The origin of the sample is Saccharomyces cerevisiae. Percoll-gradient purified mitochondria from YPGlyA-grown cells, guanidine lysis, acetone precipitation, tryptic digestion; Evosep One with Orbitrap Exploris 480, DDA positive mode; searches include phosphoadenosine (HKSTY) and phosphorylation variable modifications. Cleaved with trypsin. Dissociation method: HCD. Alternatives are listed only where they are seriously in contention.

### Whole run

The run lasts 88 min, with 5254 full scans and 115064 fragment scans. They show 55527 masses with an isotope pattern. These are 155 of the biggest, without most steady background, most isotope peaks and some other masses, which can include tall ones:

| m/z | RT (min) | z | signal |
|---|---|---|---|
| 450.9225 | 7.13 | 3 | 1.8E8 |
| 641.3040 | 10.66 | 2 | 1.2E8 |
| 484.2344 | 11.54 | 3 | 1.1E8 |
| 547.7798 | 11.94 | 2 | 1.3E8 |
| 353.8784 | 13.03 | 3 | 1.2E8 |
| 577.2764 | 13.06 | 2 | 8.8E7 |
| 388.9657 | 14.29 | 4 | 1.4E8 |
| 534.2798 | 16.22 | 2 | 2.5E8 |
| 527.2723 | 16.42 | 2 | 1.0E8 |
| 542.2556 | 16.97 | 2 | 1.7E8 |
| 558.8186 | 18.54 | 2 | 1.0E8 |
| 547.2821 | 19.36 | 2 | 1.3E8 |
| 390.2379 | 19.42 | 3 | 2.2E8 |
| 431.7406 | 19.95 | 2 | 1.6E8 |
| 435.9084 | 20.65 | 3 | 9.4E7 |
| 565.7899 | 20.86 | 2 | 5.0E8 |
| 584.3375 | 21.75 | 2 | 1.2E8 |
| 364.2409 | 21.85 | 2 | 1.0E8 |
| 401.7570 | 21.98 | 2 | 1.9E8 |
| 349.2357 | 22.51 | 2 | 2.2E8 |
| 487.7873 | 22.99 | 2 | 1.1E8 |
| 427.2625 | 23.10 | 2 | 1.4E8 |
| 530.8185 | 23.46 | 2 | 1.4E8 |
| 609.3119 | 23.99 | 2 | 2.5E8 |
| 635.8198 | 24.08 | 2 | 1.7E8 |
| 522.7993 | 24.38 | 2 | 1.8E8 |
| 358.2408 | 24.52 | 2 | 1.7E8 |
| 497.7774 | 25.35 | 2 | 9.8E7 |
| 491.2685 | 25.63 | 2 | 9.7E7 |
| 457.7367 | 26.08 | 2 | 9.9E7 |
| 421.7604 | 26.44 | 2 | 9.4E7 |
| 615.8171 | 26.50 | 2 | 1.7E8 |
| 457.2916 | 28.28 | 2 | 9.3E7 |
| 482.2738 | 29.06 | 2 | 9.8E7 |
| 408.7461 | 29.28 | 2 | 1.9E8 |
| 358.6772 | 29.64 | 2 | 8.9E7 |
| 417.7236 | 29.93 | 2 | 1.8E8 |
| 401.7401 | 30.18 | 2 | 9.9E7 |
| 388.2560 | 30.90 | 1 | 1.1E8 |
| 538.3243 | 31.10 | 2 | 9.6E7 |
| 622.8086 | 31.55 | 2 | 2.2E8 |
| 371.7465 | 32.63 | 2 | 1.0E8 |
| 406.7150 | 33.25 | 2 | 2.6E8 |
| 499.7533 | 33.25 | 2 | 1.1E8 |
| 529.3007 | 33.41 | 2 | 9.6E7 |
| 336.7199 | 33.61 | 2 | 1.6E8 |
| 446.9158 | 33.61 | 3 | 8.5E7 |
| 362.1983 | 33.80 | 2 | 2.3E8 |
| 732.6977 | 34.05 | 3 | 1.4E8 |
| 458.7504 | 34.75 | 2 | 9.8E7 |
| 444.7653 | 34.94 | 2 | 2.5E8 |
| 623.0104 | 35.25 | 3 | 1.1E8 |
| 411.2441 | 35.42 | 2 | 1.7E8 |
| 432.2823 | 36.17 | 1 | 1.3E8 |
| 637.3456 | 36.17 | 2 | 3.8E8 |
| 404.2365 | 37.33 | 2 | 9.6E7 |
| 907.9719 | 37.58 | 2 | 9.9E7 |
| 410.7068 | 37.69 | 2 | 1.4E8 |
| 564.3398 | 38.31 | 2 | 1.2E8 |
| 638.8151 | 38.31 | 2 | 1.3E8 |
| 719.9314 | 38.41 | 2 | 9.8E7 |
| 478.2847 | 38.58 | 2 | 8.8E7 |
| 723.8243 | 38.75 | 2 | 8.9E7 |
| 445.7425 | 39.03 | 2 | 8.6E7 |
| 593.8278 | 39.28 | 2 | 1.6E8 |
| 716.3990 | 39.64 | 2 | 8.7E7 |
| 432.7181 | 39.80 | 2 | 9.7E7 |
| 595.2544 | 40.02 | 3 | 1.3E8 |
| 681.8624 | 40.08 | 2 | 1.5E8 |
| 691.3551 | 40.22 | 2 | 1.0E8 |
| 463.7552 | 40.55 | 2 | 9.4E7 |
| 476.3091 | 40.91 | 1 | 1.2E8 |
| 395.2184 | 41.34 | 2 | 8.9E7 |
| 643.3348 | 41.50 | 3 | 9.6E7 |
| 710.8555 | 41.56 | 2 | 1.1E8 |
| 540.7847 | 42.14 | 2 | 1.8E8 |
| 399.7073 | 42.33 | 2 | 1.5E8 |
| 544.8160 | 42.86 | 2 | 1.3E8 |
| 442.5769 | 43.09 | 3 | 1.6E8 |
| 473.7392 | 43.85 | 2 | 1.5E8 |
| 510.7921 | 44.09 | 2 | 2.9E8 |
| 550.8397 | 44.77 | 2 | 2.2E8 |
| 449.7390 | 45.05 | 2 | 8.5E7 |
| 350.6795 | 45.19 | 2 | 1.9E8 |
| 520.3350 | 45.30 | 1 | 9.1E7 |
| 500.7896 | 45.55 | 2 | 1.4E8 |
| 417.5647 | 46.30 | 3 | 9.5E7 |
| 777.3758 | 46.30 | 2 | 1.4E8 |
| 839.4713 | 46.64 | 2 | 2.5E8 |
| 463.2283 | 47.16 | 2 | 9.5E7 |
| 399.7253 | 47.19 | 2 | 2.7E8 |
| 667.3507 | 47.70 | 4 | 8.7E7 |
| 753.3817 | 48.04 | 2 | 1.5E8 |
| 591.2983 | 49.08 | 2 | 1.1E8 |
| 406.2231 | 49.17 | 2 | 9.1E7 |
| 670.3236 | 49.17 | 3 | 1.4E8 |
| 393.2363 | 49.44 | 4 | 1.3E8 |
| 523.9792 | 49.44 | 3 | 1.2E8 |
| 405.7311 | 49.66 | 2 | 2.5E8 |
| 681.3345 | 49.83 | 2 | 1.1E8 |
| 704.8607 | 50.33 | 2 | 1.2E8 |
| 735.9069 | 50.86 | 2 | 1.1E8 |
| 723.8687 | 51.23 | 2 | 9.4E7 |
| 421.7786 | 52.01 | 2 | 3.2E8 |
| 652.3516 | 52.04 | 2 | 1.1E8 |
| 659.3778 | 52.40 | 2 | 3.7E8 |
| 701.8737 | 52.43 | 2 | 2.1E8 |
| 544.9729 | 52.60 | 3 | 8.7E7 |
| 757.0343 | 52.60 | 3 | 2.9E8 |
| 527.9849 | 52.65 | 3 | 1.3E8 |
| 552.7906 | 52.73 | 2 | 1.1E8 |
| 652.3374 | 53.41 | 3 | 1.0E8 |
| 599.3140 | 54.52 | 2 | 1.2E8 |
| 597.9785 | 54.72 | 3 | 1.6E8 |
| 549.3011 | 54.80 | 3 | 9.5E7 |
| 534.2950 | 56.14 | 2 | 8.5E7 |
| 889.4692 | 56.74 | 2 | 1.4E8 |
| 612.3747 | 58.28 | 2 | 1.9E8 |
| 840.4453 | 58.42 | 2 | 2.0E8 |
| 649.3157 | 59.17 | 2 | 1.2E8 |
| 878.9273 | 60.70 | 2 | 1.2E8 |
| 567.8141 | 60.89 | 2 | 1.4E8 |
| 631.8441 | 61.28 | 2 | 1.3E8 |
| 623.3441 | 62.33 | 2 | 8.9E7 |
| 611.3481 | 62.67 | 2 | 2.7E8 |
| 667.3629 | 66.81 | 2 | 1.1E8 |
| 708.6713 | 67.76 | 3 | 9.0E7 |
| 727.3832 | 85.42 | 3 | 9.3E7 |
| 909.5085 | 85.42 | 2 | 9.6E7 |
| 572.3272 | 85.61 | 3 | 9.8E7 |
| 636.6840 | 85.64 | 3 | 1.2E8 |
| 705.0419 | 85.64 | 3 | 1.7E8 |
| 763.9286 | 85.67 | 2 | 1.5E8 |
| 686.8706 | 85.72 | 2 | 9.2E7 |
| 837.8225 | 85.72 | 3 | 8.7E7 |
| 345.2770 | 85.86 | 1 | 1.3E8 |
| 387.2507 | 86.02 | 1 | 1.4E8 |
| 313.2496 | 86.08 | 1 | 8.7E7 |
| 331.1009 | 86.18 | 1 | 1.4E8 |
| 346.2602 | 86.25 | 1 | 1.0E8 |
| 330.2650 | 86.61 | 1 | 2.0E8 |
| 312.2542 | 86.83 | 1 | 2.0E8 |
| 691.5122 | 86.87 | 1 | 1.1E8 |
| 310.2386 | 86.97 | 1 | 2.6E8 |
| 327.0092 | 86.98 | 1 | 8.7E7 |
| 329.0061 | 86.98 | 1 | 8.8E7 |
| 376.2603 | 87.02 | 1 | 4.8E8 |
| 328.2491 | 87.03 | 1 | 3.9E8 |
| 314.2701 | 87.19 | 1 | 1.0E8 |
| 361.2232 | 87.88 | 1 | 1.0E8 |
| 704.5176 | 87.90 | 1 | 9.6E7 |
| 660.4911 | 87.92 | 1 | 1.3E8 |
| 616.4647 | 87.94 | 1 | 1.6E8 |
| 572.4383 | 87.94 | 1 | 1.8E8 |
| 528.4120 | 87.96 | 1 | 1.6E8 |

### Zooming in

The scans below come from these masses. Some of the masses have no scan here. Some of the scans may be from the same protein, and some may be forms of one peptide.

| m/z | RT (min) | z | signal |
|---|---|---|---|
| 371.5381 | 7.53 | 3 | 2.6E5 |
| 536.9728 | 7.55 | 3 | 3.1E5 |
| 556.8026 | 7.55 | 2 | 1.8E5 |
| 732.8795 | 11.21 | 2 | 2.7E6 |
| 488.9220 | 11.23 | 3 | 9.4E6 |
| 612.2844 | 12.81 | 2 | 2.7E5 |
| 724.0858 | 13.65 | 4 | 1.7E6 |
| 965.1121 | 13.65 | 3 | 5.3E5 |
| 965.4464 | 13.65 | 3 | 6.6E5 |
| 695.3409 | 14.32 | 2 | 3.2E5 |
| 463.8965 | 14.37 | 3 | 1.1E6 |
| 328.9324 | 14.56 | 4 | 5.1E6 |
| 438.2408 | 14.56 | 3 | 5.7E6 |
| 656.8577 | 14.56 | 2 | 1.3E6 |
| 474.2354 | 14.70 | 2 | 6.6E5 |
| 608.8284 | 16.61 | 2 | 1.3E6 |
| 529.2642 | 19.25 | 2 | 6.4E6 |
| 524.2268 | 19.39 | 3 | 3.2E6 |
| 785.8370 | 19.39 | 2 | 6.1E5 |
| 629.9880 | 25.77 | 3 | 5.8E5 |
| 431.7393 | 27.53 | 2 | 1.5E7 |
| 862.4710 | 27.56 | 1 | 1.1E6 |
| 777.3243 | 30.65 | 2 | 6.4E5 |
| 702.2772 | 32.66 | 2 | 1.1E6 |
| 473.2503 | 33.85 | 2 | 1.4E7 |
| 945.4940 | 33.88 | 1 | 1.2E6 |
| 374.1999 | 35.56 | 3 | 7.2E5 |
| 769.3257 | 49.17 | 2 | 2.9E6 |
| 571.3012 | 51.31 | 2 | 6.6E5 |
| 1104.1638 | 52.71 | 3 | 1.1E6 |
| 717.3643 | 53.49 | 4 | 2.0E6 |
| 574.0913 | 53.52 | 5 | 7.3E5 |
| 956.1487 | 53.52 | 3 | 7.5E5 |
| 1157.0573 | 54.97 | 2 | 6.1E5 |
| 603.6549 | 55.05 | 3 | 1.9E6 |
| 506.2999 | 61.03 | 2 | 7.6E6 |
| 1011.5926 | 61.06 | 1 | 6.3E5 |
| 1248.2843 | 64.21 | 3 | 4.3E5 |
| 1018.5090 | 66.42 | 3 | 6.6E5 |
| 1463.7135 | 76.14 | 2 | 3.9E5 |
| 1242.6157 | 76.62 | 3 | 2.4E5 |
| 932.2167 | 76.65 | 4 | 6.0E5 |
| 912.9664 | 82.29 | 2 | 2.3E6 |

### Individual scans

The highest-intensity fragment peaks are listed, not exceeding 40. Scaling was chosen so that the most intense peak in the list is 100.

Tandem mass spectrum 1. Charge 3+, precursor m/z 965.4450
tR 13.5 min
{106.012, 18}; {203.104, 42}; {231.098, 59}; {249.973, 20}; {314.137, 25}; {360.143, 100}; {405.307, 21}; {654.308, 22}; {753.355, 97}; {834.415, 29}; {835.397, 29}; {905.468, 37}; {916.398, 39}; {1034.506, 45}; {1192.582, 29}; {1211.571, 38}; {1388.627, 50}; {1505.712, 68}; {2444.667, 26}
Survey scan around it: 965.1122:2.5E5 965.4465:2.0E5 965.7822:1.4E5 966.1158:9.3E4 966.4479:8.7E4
Candidate: TEEISQEKENAEPTDSAEATEAEEKK at M+1 (0.90)
Peak assignments:
834.415 y7
905.468 y8
1034.506 y9
1192.582 y11
654.308 y12++
1505.712 y14
753.355 y14++
231.098 b2
360.143 b3
1388.627 b12
203.104 a2
314.137 PTD internal

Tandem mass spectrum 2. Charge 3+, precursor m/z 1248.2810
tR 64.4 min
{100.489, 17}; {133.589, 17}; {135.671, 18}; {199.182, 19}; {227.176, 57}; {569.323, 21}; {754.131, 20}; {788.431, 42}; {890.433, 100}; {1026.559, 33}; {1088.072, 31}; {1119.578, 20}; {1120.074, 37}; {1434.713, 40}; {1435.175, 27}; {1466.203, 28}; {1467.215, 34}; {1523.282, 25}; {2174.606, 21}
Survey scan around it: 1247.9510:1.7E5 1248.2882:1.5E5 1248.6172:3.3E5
Candidate: ILVENEIGDENYDWSHM[Oxidation]LQIGRPLDGESVIQR at M+1 (0.40) / ILVEN[Deamidated]EIGDENYDWSHM[Oxidation]LQIGRPLDGESVIQR (0.15) / something else (0.45)
Peak assignments under the best match:
788.431 y7
1119.578 y19++
1466.203 y25++
227.176 b2
569.323 b5
199.182 a2
1120.074 y19++ isotope

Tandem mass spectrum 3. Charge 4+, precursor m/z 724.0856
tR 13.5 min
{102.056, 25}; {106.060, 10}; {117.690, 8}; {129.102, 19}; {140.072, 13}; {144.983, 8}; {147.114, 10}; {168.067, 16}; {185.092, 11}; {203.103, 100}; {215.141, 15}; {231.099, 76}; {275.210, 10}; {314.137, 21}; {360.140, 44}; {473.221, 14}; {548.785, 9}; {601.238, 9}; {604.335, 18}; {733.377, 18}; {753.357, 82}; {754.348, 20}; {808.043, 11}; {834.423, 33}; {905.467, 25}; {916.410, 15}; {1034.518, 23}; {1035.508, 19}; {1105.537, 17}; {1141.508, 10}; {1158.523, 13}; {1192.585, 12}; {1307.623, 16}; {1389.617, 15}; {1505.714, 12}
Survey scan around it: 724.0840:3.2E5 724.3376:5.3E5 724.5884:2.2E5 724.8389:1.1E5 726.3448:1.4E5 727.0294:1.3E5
Candidate: TEEISQEKENAEPTDSAEATEAEEKK (0.99)
Peak assignments:
147.114 y1
275.210 y2
604.335 y5
733.377 y6
834.423 y7
905.467 y8
1034.518 y9
1105.537 y10
1192.585 y11
1307.623 y12
1505.714 y14
753.357 y14++
231.099 b2
360.140 b3
473.221 b4
916.410 b25+++
129.102 y1-H2O
1158.523 y21-H2O++
203.103 a2
314.137 PTD internal
102.056 immonium E

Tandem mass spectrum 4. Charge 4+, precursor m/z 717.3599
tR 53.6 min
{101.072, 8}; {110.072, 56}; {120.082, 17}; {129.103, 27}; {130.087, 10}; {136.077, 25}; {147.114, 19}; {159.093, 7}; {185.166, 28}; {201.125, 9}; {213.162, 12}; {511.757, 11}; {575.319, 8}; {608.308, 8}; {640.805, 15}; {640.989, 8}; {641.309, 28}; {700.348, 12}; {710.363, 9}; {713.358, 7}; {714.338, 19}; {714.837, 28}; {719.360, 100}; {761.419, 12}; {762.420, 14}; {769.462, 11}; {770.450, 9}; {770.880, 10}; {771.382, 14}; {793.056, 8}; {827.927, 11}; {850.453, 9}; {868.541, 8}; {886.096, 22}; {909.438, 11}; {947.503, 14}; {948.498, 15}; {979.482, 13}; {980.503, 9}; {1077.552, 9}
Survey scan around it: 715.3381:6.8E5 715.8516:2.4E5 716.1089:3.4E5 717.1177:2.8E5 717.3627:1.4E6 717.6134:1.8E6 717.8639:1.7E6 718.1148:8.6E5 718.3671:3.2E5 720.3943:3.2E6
Candidate: LVADRNTHDEEFLIHEWSVTAAGQK (0.90)
Peak assignments:
147.114 y1
575.319 y6
761.419 y8
947.503 y9
771.382 y20+++
213.162 b2
511.757 b9++
640.805 b11++
714.338 b12++
770.880 b13++
129.103 y1-H2O
130.087 y1-NH3
185.166 a2
101.072 immonium Q
110.072 immonium H
120.082 immonium F
159.093 immonium W
714.837 b12++ isotope

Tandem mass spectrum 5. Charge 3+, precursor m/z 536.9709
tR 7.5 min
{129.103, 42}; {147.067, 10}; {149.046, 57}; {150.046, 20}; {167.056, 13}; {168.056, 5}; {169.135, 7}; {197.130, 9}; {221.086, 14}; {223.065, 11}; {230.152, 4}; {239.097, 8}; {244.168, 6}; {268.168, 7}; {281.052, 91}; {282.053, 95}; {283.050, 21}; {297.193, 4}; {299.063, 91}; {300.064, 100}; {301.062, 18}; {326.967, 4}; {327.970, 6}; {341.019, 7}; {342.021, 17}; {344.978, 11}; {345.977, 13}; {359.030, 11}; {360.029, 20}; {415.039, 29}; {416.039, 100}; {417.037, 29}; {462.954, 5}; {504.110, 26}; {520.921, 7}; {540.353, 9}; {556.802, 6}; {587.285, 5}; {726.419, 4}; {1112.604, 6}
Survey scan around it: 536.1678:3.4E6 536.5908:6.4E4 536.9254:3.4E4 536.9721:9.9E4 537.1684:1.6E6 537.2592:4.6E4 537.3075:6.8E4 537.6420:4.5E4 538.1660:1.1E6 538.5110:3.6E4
Candidate: TKPVAPTSTDAPAKPK (0.70) / something else (0.30)
Peak assignments:
244.168 y2
540.353 y5
726.419 y7
1112.604 y11
556.802 y11++
230.152 b2
129.103 y1-H2O

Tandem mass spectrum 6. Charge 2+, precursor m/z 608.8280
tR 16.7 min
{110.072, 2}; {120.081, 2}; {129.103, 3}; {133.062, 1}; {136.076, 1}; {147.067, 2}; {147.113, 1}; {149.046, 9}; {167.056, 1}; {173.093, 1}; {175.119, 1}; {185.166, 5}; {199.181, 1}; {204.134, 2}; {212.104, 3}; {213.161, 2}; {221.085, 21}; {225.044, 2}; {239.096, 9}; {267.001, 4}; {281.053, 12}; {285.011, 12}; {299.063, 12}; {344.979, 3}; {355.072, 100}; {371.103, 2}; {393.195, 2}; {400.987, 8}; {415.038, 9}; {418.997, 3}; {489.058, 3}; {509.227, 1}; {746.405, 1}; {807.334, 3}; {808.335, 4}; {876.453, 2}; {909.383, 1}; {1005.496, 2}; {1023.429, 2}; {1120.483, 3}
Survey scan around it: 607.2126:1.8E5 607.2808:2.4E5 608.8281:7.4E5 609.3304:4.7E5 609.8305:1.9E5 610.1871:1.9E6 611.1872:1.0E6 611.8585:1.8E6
Candidate: no confident match

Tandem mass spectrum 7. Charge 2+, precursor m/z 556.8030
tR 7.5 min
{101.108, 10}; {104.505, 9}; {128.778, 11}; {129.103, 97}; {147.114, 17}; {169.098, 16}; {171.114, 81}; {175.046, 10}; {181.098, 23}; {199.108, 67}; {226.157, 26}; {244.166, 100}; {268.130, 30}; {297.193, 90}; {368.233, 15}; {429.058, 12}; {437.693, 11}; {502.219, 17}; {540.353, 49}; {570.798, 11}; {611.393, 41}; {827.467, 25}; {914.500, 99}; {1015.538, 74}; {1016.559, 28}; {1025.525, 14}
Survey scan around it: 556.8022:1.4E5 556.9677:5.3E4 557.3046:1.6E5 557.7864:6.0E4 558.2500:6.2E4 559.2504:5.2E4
Candidate: PTSTDAPAKPK (0.99)
Peak assignments:
147.114 y1
244.166 y2
540.353 y5
611.393 y6
827.467 y8
914.500 y9
1015.538 y10
199.108 b2
502.219 b5
129.103 y1-H2O
226.157 y2-H2O
181.098 b2-H2O
268.130 b3-H2O
171.114 a2
169.098 AP internal
297.193 PAK internal
368.233 APAK internal
101.108 immonium K

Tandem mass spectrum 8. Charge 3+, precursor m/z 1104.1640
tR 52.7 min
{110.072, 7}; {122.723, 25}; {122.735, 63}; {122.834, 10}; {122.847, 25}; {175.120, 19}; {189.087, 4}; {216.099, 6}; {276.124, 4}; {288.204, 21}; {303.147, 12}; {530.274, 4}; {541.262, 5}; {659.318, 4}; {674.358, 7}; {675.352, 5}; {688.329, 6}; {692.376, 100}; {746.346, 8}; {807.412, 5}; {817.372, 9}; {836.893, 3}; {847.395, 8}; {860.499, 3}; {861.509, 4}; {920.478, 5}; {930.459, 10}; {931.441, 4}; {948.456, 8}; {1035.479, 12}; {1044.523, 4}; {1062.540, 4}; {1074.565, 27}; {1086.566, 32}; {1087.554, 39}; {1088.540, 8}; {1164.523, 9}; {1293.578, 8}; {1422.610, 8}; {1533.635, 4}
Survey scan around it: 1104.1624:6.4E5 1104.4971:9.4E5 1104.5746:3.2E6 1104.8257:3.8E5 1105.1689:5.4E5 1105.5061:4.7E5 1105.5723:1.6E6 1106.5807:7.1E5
Candidate: TSNPAGSWKDDTTLNTAQEEESTTSENLHF (0.90)
Peak assignments:
303.147 y2
530.274 y4
659.318 y5
746.346 y6
847.395 y7
948.456 y8
1035.479 y9
1164.523 y10
1293.578 y11
1422.610 y12
189.087 b2
1533.635 y13-NH3
110.072 immonium H

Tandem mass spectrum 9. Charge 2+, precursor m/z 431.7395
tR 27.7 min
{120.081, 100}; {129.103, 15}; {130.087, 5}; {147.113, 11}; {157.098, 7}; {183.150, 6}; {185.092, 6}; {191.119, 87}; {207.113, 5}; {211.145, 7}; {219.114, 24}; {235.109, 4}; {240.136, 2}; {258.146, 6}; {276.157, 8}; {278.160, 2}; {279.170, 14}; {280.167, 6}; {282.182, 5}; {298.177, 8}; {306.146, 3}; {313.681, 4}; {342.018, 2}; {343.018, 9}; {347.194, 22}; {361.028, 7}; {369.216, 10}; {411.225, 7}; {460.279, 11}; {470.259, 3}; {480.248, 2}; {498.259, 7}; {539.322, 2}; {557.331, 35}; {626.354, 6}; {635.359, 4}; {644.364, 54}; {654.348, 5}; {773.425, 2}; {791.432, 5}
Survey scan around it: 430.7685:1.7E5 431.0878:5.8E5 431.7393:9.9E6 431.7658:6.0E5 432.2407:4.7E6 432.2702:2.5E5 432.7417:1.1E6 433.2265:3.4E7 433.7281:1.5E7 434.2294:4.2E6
Candidate: AFSPLAEK (0.99)
Peak assignments:
147.113 y1
276.157 y2
347.194 y3
460.279 y4
557.331 y5
279.170 y5++
644.364 y6
791.432 y7
219.114 b2
306.146 b3
129.103 y1-H2O
130.087 y1-NH3
258.146 y2-H2O
539.322 y5-H2O
626.354 y6-H2O
313.681 y6-H2O++
773.425 y7-H2O
191.119 a2
157.098 SP-CO internal
183.150 PL-CO internal
185.092 SP internal
207.113 FS-CO internal
211.145 PL internal
235.109 FS internal
280.167 SPL-H2O internal
282.182 PLA internal
298.177 SPL internal
369.216 SPLA internal
411.225 PLAE internal
120.081 immonium F

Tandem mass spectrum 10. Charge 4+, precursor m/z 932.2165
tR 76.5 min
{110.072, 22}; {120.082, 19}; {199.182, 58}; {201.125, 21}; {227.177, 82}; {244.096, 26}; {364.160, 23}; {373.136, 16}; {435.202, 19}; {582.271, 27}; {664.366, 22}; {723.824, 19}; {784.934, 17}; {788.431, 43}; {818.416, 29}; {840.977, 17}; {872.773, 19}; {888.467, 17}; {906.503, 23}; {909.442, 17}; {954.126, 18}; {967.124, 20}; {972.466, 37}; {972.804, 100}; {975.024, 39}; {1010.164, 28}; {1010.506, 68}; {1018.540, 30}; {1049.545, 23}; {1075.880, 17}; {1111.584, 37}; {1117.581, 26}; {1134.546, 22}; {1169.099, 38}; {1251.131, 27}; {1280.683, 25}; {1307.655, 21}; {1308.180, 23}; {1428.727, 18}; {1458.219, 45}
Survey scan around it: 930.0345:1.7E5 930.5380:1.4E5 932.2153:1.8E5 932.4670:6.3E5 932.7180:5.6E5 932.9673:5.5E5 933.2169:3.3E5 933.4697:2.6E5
Candidate: ILVENEIGDENYDWSHMLQIGRPLDGESVIQR (0.90)
Peak assignments:
788.431 y7
840.977 y15++
906.503 y16++
975.024 y17++
1018.540 y18++
1111.584 y19++
1169.099 y20++
1307.655 y22++
972.466 y25+++
1010.164 y26+++
227.177 b2
199.182 a2
244.096 EN internal
373.136 ENE internal
110.072 immonium H
972.804 y25+++ isotope
1010.506 y26+++ isotope

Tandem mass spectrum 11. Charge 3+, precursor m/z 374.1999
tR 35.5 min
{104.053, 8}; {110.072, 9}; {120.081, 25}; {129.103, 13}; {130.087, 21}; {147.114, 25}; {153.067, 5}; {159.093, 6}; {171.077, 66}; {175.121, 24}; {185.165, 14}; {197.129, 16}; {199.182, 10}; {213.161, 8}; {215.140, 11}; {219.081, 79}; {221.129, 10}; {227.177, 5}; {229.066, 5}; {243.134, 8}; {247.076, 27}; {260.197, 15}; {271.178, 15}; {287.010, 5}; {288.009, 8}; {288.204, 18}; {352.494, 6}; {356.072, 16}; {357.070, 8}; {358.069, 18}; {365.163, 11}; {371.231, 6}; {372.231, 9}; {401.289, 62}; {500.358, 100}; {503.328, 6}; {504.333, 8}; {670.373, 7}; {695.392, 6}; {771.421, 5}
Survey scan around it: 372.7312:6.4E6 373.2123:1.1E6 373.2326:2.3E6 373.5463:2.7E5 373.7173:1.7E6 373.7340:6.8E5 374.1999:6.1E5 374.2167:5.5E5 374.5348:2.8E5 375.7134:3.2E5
Candidate: TTFTWSHLK (0.99)
Peak assignments:
147.114 y1
260.197 y2
670.373 y5
771.421 y6
129.103 y1-H2O
130.087 y1-NH3
110.072 immonium H
120.081 immonium F
159.093 immonium W

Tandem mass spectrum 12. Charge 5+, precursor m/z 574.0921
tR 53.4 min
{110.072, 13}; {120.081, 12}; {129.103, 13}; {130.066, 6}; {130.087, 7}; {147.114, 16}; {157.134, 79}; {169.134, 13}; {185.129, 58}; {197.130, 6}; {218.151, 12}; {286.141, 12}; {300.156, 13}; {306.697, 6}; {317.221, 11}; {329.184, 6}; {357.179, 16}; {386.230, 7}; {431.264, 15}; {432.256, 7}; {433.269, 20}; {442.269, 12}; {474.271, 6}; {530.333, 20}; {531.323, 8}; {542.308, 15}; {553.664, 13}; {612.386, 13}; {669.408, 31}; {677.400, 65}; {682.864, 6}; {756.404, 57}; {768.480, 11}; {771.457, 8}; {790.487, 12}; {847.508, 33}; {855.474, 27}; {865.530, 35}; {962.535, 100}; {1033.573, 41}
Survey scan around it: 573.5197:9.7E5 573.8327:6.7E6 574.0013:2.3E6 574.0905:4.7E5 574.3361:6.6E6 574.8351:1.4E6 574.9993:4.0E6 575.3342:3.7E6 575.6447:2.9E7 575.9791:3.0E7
Candidate: LVADRNTHDEEFLIHEWSVTAAGQK (0.60) / something else (0.40)
Peak assignments:
147.114 y1
474.271 y5
129.103 y1-H2O
130.087 y1-NH3
329.184 y7-NH3++
110.072 immonium H
120.081 immonium F

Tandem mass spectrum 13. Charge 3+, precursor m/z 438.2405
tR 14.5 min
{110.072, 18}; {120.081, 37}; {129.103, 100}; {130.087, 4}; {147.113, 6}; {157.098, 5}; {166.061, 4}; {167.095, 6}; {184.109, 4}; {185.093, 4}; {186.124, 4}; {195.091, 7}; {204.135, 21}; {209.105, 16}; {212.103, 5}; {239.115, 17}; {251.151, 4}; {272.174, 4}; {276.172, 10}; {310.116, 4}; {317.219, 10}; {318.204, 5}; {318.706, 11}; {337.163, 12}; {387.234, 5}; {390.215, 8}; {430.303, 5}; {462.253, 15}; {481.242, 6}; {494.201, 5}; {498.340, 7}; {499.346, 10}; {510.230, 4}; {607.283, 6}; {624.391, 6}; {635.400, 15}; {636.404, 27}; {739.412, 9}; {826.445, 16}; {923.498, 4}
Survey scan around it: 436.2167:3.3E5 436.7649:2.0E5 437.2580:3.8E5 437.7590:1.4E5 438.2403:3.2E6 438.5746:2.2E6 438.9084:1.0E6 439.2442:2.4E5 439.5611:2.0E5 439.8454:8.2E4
Candidate: FKNPSN[Deamidated]GHIIGK (0.98)
Peak assignments:
147.113 y1
204.135 y2
317.219 y3
430.303 y4
624.391 y6
739.412 y7
826.445 y8
923.498 y9
462.253 y9++
276.172 b2
390.215 b3
129.103 y1-H2O
130.087 y1-NH3
186.124 y2-H2O
310.116 N[Deamidated]GH internal
494.201 PSN[Deamidated]GH internal
607.283 PSN[Deamidated]GHI internal
110.072 immonium H
120.081 immonium F

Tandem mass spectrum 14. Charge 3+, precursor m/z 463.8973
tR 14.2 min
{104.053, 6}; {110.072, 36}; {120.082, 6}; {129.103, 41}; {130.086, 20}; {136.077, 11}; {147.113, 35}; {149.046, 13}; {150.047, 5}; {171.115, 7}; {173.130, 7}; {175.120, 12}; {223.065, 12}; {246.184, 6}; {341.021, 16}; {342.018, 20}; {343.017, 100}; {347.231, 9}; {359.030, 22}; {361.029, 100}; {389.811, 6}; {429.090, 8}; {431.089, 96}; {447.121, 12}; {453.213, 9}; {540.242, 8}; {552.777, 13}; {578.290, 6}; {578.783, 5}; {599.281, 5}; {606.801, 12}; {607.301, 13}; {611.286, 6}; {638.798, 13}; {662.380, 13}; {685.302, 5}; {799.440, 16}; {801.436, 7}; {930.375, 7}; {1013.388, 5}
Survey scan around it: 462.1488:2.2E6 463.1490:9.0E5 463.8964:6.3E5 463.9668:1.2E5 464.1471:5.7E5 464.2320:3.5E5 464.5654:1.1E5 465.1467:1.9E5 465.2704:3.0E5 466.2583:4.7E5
Candidate: IGDSAM[Oxidation]HSLDTVK (0.99)
Peak assignments:
147.113 y1
246.184 y2
347.231 y3
662.380 y6
799.440 y7
552.777 y10++
638.798 y12++
171.115 b2
129.103 y1-H2O
130.086 y1-NH3
606.801 y12-CH4SO++
453.213 HSLD internal
104.053 immonium M
110.072 immonium H
607.301 y12-CH4SO++ isotope

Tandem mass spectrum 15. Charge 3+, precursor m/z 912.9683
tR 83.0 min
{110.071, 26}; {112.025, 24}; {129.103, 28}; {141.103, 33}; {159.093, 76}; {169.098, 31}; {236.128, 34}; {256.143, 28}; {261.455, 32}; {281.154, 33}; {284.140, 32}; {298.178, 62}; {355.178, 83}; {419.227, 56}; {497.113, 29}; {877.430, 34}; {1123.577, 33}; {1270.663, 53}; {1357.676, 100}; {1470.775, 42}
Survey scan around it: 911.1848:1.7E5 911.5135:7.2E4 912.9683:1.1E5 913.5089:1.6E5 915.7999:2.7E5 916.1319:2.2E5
Candidate: unassigned

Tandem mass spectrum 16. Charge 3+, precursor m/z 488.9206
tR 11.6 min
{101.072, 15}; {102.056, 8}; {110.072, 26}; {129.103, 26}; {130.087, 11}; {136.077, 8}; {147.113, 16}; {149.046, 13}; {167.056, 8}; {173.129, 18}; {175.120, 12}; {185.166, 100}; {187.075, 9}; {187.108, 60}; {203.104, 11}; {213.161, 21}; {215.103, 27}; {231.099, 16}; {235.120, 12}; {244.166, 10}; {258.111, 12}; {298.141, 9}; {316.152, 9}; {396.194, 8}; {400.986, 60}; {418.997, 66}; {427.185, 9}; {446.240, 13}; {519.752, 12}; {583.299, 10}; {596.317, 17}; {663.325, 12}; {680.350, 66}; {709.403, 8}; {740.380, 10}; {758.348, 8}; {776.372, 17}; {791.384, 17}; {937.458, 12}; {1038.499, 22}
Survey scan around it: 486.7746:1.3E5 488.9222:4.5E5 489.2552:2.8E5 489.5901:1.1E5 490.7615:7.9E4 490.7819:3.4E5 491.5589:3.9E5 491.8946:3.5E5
Candidate: LVDVTEQPHANNK (0.99)
Peak assignments:
147.113 y1
446.240 y4
583.299 y5
680.350 y6
937.458 y8
1038.499 y9
519.752 y9++
213.161 b2
129.103 y1-H2O
130.087 y1-NH3
663.325 y6-NH3
791.384 y7-NH3
396.194 y7-NH3++
185.166 a2
187.108 VD-CO internal
203.104 TE-CO internal
215.103 VD internal
231.099 TE internal
235.120 PH internal
258.111 EQ internal
298.141 DVT-H2O internal
316.152 DVT internal
101.072 immonium Q
102.056 immonium E
110.072 immonium H

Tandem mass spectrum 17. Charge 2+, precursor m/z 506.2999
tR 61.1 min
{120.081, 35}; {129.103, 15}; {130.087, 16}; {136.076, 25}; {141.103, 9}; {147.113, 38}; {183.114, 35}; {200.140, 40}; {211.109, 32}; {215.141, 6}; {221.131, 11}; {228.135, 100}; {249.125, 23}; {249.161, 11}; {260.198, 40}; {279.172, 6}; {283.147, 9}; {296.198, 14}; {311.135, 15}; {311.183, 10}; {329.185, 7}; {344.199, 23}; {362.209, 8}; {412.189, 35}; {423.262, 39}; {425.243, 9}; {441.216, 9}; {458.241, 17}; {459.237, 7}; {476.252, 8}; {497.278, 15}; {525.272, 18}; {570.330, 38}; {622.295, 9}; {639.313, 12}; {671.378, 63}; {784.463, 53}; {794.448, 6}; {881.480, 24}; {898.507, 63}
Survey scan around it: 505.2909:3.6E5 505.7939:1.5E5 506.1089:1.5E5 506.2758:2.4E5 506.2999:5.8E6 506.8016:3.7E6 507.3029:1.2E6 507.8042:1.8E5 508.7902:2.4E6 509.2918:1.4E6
Candidate: INITFYIK (0.99)
Peak assignments:
147.113 y1
260.198 y2
423.262 y3
570.330 y4
671.378 y5
784.463 y6
898.507 y7
228.135 b2
129.103 y1-H2O
130.087 y1-NH3
881.480 y7-NH3
211.109 b2-NH3
425.243 b4-NH3
200.140 a2
215.141 IT internal
221.131 TF-CO internal
249.125 TF internal
329.185 NIT internal
344.199 ITF-H2O internal
362.209 ITF internal
412.189 TFY internal
476.252 NITF internal
525.272 ITFY internal
120.081 immonium F
136.076 immonium Y

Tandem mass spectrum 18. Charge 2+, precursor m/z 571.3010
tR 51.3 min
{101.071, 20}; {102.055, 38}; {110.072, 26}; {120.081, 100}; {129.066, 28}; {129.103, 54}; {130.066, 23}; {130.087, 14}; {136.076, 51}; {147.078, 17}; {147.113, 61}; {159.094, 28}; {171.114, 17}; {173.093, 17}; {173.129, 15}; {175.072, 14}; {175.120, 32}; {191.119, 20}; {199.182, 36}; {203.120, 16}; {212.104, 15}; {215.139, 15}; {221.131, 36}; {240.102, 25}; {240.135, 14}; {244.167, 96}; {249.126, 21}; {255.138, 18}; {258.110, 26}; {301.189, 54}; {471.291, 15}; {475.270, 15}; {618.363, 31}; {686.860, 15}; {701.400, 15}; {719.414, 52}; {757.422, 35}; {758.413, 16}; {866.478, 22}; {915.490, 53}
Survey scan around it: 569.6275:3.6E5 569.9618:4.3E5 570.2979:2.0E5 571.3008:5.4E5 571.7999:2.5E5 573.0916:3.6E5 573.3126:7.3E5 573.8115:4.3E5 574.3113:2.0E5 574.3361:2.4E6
Candidate: SSTFTFGGLPK (0.99)
Peak assignments:
147.113 y1
244.167 y2
471.291 y5
618.363 y6
719.414 y7
866.478 y8
175.072 b2
129.103 y1-H2O
130.087 y1-NH3
701.400 y7-H2O
258.110 b3-H2O
147.078 a2
120.081 immonium F

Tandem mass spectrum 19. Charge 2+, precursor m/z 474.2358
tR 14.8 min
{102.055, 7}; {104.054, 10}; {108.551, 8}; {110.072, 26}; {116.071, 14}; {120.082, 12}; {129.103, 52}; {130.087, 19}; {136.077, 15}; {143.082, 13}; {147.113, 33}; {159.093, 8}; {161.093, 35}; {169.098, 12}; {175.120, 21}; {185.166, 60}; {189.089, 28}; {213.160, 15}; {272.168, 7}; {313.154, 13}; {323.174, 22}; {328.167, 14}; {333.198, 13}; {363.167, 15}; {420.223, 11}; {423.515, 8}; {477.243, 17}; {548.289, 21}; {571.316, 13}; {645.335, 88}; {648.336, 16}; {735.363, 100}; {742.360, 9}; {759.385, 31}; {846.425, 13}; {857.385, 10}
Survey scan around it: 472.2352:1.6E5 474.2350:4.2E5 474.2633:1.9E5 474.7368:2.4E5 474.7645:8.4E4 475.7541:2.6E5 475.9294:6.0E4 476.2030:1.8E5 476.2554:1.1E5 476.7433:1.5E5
Candidate: TSNPAGSWK (0.99)
Peak assignments:
147.113 y1
333.198 y2
420.223 y3
477.243 y4
548.289 y5
645.335 y6
323.174 y6++
759.385 y7
846.425 y8
189.089 b2
129.103 y1-H2O
130.087 y1-NH3
742.360 y7-NH3
161.093 a2
169.098 PA internal
313.154 PAGS internal
159.093 immonium W

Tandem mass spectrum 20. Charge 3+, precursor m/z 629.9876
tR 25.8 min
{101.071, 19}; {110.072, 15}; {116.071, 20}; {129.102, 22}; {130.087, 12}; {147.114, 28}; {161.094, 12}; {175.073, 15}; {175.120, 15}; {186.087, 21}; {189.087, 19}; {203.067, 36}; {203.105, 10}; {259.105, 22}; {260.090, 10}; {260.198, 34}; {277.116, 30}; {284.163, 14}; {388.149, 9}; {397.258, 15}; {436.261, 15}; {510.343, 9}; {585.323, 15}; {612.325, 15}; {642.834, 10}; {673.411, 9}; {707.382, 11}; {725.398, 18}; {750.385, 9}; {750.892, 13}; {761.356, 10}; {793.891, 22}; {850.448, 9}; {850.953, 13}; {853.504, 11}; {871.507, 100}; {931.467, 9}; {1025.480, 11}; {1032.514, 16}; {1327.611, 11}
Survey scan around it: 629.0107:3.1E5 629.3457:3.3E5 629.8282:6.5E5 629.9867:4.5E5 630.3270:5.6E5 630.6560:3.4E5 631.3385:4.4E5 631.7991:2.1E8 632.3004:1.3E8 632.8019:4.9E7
Candidate: STLSSQN[Deamidated]GNRPQLEDIK (0.85) / something else (0.15)
Peak assignments:
147.114 y1
260.198 y2
585.323 y10++
642.834 y11++
750.385 y13++
793.891 y14++
850.448 y15++
189.087 b2
129.102 y1-H2O
130.087 y1-NH3
284.163 b3-H2O
161.094 a2
388.149 SQN[Deamidated]G internal
101.071 immonium Q
750.892 y13++ isotope
850.953 y15++ isotope

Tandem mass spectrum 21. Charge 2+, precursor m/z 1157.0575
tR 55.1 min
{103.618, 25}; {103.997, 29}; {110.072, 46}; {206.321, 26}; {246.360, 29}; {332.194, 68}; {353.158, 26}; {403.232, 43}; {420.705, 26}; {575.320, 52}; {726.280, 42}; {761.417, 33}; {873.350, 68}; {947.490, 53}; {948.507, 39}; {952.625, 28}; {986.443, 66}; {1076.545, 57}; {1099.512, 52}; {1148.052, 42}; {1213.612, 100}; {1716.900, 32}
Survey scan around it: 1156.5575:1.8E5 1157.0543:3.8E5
Candidate: NTHDEEFLIHEWSVTAAGQK at M+1 (0.99)
Peak assignments:
332.194 y3
403.232 y4
575.320 y6
761.417 y8
947.490 y9
1076.545 y10
1213.612 y11
353.158 b3
726.280 b6
873.350 b7
986.443 b8
1099.512 b9
1148.052 p-NH3++
110.072 immonium H

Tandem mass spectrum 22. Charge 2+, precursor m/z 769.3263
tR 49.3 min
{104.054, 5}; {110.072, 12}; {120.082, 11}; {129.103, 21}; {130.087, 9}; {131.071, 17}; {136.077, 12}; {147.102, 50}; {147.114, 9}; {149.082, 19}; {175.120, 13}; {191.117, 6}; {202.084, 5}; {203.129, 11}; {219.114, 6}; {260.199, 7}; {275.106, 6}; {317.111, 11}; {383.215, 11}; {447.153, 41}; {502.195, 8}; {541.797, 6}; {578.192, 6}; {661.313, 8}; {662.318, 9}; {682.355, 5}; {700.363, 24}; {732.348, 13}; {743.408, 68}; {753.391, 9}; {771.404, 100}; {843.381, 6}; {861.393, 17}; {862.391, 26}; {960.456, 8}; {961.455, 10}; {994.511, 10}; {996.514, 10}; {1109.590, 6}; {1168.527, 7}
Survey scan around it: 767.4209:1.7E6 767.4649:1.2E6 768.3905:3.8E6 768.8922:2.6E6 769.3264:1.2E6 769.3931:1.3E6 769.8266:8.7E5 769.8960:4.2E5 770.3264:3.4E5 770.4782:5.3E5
Candidate: [Gln->pyro-Glu]-QYGDMVEAYDHAR (0.99)
Peak assignments:
175.120 y1
383.215 y3
661.313 y5
732.348 y6
861.393 y7
960.456 y8
275.106 b2
447.153 b4
578.192 b5
843.381 y7-H2O
104.054 immonium M
110.072 immonium H
136.077 immonium Y

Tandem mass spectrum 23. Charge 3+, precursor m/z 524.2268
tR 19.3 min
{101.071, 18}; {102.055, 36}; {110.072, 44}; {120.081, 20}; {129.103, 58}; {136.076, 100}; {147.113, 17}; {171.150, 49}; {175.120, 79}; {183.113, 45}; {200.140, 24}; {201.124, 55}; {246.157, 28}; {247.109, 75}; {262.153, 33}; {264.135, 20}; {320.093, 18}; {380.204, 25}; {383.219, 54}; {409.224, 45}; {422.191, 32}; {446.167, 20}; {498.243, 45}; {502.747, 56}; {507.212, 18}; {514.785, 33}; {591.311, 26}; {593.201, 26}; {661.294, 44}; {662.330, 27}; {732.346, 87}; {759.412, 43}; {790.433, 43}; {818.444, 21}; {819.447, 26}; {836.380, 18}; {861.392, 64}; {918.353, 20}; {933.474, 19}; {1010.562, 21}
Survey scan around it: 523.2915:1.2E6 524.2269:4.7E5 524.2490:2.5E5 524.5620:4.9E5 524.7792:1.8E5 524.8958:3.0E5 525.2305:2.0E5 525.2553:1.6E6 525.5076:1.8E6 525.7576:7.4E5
Against scan 22, this peptide measures about 33.02 Da heavier. Recurring here: that scan's y1, y3, y6 and y7.
Candidate: QYGDM[Oxidation]VEAYDHAR (0.99)
Peak assignments:
175.120 y1
246.157 y2
383.219 y3
498.243 y4
732.346 y6
861.392 y7
422.191 y7-H2O++
446.167 b4-H2O
593.201 b5-H2O
101.071 a1
264.135 a2
320.093 GDM[Oxidation] internal
102.055 immonium E
110.072 immonium H
136.076 immonium Y

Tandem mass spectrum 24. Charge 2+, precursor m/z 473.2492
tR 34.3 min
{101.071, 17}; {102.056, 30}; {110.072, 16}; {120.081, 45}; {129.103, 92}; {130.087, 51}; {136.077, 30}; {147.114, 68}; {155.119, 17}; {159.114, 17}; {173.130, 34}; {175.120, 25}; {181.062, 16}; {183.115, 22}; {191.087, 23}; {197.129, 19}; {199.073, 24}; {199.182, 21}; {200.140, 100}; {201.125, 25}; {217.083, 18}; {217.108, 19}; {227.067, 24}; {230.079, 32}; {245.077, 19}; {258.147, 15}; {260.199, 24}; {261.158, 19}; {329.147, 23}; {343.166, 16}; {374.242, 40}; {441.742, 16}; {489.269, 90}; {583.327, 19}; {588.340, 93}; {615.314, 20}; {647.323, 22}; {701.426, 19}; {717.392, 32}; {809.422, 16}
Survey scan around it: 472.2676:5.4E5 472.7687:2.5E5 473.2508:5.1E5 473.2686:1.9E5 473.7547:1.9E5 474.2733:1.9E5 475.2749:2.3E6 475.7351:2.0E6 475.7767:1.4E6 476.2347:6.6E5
Candidate: EDLVDNLK (0.99)
Peak assignments:
147.114 y1
260.199 y2
374.242 y3
489.269 y4
588.340 y5
701.426 y6
245.077 b2
129.103 y1-H2O
130.087 y1-NH3
227.067 b2-H2O
102.056 a1
217.083 a2
329.147 VDN internal
343.166 DNL internal

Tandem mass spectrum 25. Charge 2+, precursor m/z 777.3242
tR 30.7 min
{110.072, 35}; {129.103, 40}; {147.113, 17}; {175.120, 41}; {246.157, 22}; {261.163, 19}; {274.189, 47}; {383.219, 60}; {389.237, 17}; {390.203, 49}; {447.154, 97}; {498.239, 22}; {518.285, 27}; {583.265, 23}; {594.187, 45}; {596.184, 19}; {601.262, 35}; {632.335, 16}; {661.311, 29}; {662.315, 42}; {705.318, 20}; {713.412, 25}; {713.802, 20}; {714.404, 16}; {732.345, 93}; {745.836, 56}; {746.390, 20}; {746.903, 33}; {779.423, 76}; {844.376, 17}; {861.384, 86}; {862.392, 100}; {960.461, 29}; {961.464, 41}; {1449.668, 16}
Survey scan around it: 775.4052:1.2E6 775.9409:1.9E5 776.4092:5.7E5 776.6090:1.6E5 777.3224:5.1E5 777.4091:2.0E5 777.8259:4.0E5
Relative to scan 22, the neutral mass is about 16.00 Da heavier. The peaks in common include that scan's b4, y1, y3, y5, y6, y7 and y8. Moved by the same mass: scan 22's b5 to 594.187.
Candidate: [Gln->pyro-Glu]-QYGDM[Oxidation]VEAYDHAR (0.99)
Peak assignments:
175.120 y1
246.157 y2
383.219 y3
498.239 y4
661.311 y5
732.345 y6
861.384 y7
960.461 y8
447.154 b4
594.187 b5
110.072 immonium H

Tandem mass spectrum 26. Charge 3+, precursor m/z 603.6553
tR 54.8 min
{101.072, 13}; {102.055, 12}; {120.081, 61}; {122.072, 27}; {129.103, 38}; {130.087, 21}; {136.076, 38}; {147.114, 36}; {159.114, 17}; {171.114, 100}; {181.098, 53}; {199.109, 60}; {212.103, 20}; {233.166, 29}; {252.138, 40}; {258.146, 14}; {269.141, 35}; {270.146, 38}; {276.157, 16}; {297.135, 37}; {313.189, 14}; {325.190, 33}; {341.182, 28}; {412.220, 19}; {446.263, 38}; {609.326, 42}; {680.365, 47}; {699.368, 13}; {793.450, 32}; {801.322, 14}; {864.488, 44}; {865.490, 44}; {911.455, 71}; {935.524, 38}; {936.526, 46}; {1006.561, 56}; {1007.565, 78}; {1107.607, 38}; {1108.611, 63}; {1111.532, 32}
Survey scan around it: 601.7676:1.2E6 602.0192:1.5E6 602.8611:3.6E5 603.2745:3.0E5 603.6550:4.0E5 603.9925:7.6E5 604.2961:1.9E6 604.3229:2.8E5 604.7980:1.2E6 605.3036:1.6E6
Candidate: LFPNLLPSTYESGKDK (0.60) / something else (0.40)
Peak assignments:
147.114 y1
1111.532 y10
129.103 y1-H2O
130.087 y1-NH3
864.488 b8-H2O
865.490 b8-NH3
233.166 a2
325.190 PNL internal
102.055 immonium E
120.081 immonium F
136.076 immonium Y

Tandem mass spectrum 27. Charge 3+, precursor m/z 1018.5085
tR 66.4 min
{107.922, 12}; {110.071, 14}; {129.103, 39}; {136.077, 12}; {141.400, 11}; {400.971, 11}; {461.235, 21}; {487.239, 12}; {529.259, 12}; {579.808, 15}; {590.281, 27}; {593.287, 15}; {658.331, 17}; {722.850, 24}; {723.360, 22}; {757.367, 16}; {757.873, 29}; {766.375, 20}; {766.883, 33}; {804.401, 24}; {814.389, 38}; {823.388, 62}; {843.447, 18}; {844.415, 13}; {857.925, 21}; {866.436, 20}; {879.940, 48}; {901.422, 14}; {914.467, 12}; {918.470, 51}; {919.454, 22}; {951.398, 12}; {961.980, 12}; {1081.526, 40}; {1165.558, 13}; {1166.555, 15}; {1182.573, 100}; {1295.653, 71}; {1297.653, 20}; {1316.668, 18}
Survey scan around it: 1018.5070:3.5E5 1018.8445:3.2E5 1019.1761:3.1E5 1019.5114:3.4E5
Candidate: KTSEFLHETLEESNLITYNTIENAEK (0.99)
Peak assignments:
461.235 y4
590.281 y5
804.401 y7
918.470 y8
1081.526 y9
1182.573 y10
1295.653 y11
593.287 b5
843.447 b7
658.331 b11++
722.850 b12++
766.375 b13++
823.388 b14++
879.940 b15++
129.103 y1-H2O
901.422 y8-NH3
1165.558 y10-NH3
1297.653 b11-H2O
757.367 b13-H2O++
814.389 b14-H2O++
110.071 immonium H
136.077 immonium Y
766.883 b13++ isotope
1166.555 y10-NH3 isotope

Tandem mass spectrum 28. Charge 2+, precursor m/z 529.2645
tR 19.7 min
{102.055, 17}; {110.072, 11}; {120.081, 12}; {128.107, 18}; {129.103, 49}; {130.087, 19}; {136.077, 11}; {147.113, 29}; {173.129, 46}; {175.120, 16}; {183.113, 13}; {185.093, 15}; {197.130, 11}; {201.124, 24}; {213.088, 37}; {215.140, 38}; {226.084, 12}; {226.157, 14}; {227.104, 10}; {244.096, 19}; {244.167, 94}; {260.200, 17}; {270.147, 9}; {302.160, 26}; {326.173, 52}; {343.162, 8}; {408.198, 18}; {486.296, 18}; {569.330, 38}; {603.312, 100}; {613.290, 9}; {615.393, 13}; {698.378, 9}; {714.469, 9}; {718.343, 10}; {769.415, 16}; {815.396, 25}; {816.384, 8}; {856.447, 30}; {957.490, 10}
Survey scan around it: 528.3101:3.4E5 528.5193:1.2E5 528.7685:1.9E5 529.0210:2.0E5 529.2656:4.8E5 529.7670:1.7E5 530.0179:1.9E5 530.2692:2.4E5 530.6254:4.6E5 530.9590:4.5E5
Candidate: ELPDPTTER (0.99)
Peak assignments:
175.120 y1
603.312 y5
302.160 y5++
718.343 y6
815.396 y7
408.198 y7++
102.055 a1
215.140 a2
326.173 LPD internal

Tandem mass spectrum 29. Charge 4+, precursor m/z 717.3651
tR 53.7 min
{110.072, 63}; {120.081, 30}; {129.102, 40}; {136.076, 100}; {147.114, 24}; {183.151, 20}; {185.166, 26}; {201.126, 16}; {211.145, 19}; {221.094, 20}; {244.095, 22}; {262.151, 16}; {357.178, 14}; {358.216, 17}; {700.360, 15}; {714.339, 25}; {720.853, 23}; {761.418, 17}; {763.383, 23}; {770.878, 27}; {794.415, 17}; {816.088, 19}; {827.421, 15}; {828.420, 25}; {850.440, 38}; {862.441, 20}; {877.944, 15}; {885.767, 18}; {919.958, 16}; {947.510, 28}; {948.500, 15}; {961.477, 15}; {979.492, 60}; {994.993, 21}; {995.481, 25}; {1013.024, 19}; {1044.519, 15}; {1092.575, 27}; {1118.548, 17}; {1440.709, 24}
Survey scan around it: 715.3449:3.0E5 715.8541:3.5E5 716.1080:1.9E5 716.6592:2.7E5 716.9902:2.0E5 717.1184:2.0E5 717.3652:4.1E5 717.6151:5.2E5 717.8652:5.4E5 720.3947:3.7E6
Same precursor as scan 4 and at about the same time. The peaks in common include that scan's b12++, b13++, y1, y8 and y9.
Candidate: LVADRNTHDEEFLIHEWSVTAAGQK (0.90) / YGISPLFVSM[Oxidation]VSKPSEQHVQIMESR at M+1 (0.05)
Peak assignments under the best match:
147.114 y1
761.418 y8
947.510 y9
714.339 b12++
770.878 b13++
827.421 b14++
129.102 y1-H2O
1044.519 b17-H2O++
185.166 a2
110.072 immonium H
120.081 immonium F

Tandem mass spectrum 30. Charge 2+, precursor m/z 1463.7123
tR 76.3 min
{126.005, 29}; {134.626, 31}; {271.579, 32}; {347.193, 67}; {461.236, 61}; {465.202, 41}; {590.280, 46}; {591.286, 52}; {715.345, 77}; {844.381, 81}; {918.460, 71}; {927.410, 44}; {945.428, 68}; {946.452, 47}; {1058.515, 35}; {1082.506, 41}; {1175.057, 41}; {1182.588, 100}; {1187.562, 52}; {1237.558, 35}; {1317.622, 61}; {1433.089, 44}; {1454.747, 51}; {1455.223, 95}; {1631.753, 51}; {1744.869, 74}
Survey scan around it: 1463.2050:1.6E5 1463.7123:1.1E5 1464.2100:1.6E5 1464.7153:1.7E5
Candidate: TSEFLHETLEESNLITYNTIENAEK at M+1 (0.45) / TSEFLHETLEESN[Deamidated]LITYNTIENAEK (0.45)
Peak assignments under the best match:
347.193 y3
461.236 y4
590.280 y5
918.460 y8
465.202 b4
715.345 b6
844.381 b7
945.428 b8
1058.515 b9
1187.562 b10
927.410 b8-H2O
591.286 y5 isotope

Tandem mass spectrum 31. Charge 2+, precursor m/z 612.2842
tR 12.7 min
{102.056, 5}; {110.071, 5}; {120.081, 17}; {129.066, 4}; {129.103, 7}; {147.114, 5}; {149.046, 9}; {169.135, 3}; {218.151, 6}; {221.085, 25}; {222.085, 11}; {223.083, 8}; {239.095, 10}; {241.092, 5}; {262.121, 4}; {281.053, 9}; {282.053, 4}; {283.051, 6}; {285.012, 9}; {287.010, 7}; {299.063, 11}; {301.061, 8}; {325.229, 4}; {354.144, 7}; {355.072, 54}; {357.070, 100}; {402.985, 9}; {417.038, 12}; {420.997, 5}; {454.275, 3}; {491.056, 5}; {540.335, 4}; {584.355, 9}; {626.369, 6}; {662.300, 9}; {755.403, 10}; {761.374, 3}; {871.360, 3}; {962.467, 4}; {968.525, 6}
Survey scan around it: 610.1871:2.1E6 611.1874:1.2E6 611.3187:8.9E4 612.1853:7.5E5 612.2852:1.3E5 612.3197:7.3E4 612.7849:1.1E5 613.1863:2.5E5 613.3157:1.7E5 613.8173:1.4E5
Candidate: FNNSVAEDEAK (0.90)
Peak assignments:
147.114 y1
218.151 y2
662.300 y6
761.374 y7
262.121 b2
129.103 y1-H2O
102.056 immonium E
120.081 immonium F

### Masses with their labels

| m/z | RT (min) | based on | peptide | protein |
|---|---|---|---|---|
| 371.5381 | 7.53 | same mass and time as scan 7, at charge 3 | PTSTDAPAKPK | MDM38 |
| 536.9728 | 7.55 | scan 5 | TKPVAPTSTDAPAKPK (uncertain) | MDM38, if the peptide is right |
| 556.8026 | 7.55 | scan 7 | PTSTDAPAKPK | MDM38 |
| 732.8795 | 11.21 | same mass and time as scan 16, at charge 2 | LVDVTEQPHANNK | RSM25 |
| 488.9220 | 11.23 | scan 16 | LVDVTEQPHANNK | RSM25 |
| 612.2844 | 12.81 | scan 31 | FNNSVAEDEAK | COA1 |
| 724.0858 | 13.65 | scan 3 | TEEISQEKENAEPTDSAEATEAEEKK | MDM38 |
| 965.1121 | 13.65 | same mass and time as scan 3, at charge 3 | TEEISQEKENAEPTDSAEATEAEEKK | MDM38 |
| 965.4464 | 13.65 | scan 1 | TEEISQEKENAEPTDSAEATEAEEKK at M+1 | MDM38 |
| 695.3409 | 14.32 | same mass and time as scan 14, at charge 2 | IGDSAM[Oxidation]HSLDTVK | MME1 |
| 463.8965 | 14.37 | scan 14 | IGDSAM[Oxidation]HSLDTVK | MME1 |
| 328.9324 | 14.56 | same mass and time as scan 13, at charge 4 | FKNPSN[Deamidated]GHIIGK | RSM25 |
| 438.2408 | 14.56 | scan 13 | FKNPSN[Deamidated]GHIIGK | RSM25 |
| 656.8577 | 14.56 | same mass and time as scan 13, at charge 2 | FKNPSN[Deamidated]GHIIGK | RSM25 |
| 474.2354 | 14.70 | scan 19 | TSNPAGSWK | RSM25 |
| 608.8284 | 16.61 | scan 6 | unassigned | - |
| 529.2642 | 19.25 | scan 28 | ELPDPTTER | COA1 |
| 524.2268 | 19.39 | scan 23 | QYGDM[Oxidation]VEAYDHAR | RSM25 |
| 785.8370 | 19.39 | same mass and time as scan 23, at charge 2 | QYGDM[Oxidation]VEAYDHAR | RSM25 |
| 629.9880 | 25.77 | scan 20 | STLSSQN[Deamidated]GNRPQLEDIK | YKL162C |
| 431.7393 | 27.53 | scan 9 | AFSPLAEK | MDM38 |
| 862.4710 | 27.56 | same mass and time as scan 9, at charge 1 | AFSPLAEK | MDM38 |
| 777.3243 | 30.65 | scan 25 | [Gln->pyro-Glu]-QYGDM[Oxidation]VEAYDHAR | RSM25 |
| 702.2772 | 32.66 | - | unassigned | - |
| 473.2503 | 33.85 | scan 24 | EDLVDNLK | MDM38 |
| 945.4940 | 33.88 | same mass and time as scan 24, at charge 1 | EDLVDNLK | MDM38 |
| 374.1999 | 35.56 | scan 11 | TTFTWSHLK | AI3 |
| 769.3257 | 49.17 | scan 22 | [Gln->pyro-Glu]-QYGDMVEAYDHAR | RSM25 |
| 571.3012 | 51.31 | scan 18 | SSTFTFGGLPK | MDM38 |
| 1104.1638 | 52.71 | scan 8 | TSNPAGSWKDDTTLNTAQEEESTTSENLHF | RSM25 |
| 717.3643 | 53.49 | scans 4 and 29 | LVADRNTHDEEFLIHEWSVTAAGQK | COA1 |
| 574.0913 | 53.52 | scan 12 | LVADRNTHDEEFLIHEWSVTAAGQK (uncertain) | COA1, if the peptide is right |
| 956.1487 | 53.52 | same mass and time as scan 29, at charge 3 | LVADRNTHDEEFLIHEWSVTAAGQK | COA1 |
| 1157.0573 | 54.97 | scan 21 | NTHDEEFLIHEWSVTAAGQK at M+1 | COA1 |
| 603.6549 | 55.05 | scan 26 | LFPNLLPSTYESGKDK (uncertain) | MDM38, if the peptide is right |
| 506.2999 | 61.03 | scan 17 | INITFYIK | COA1 |
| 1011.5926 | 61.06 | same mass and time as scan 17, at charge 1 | INITFYIK | COA1 |
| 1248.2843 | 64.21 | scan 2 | ILVENEIGDENYDWSHM[Oxidation]LQIGRPLDGESVIQR at M+1 (only a guess) | RSM25, if the peptide is right |
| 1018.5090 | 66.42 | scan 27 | KTSEFLHETLEESNLITYNTIENAEK | MDM38 |
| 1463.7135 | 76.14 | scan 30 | TSEFLHETLEESNLITYNTIENAEK at M+1 (uncertain) | MDM38 |
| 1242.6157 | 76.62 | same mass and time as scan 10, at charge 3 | ILVENEIGDENYDWSHMLQIGRPLDGESVIQR | RSM25 |
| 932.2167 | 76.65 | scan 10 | ILVENEIGDENYDWSHMLQIGRPLDGESVIQR | RSM25 |
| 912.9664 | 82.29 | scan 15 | unassigned | - |

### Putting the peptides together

- Scans 1, 3, 7, 9, 18, 24, 27 and 30: 7 peptides of Mitochondrial distribution and morphology protein 38 (MDM38, Q08179). These scans cover residues 70-80, 189-214, 328-335, 354-364, 370-377 and 481-506 of its 573 residues. Scans 5 and 26 may belong here too.
- Scans 4, 17, 21, 28, 29 and 31: 5 peptides of Cytochrome c oxidase assembly factor 1 (COA1, P40452). These scans cover residues 37-47, 62-70, 143-150 and 161-185 of its 197 residues. Scan 12 may belong here too.
- Scans 8, 10, 13, 16, 19, 22, 23 and 25: 6 peptides of Small ribosomal subunit protein mS23 (RSM25, P40496). These scans cover residues 48-72, 121-152, 161-173 and 235-264 of its 264 residues. Scan 2 may belong here too.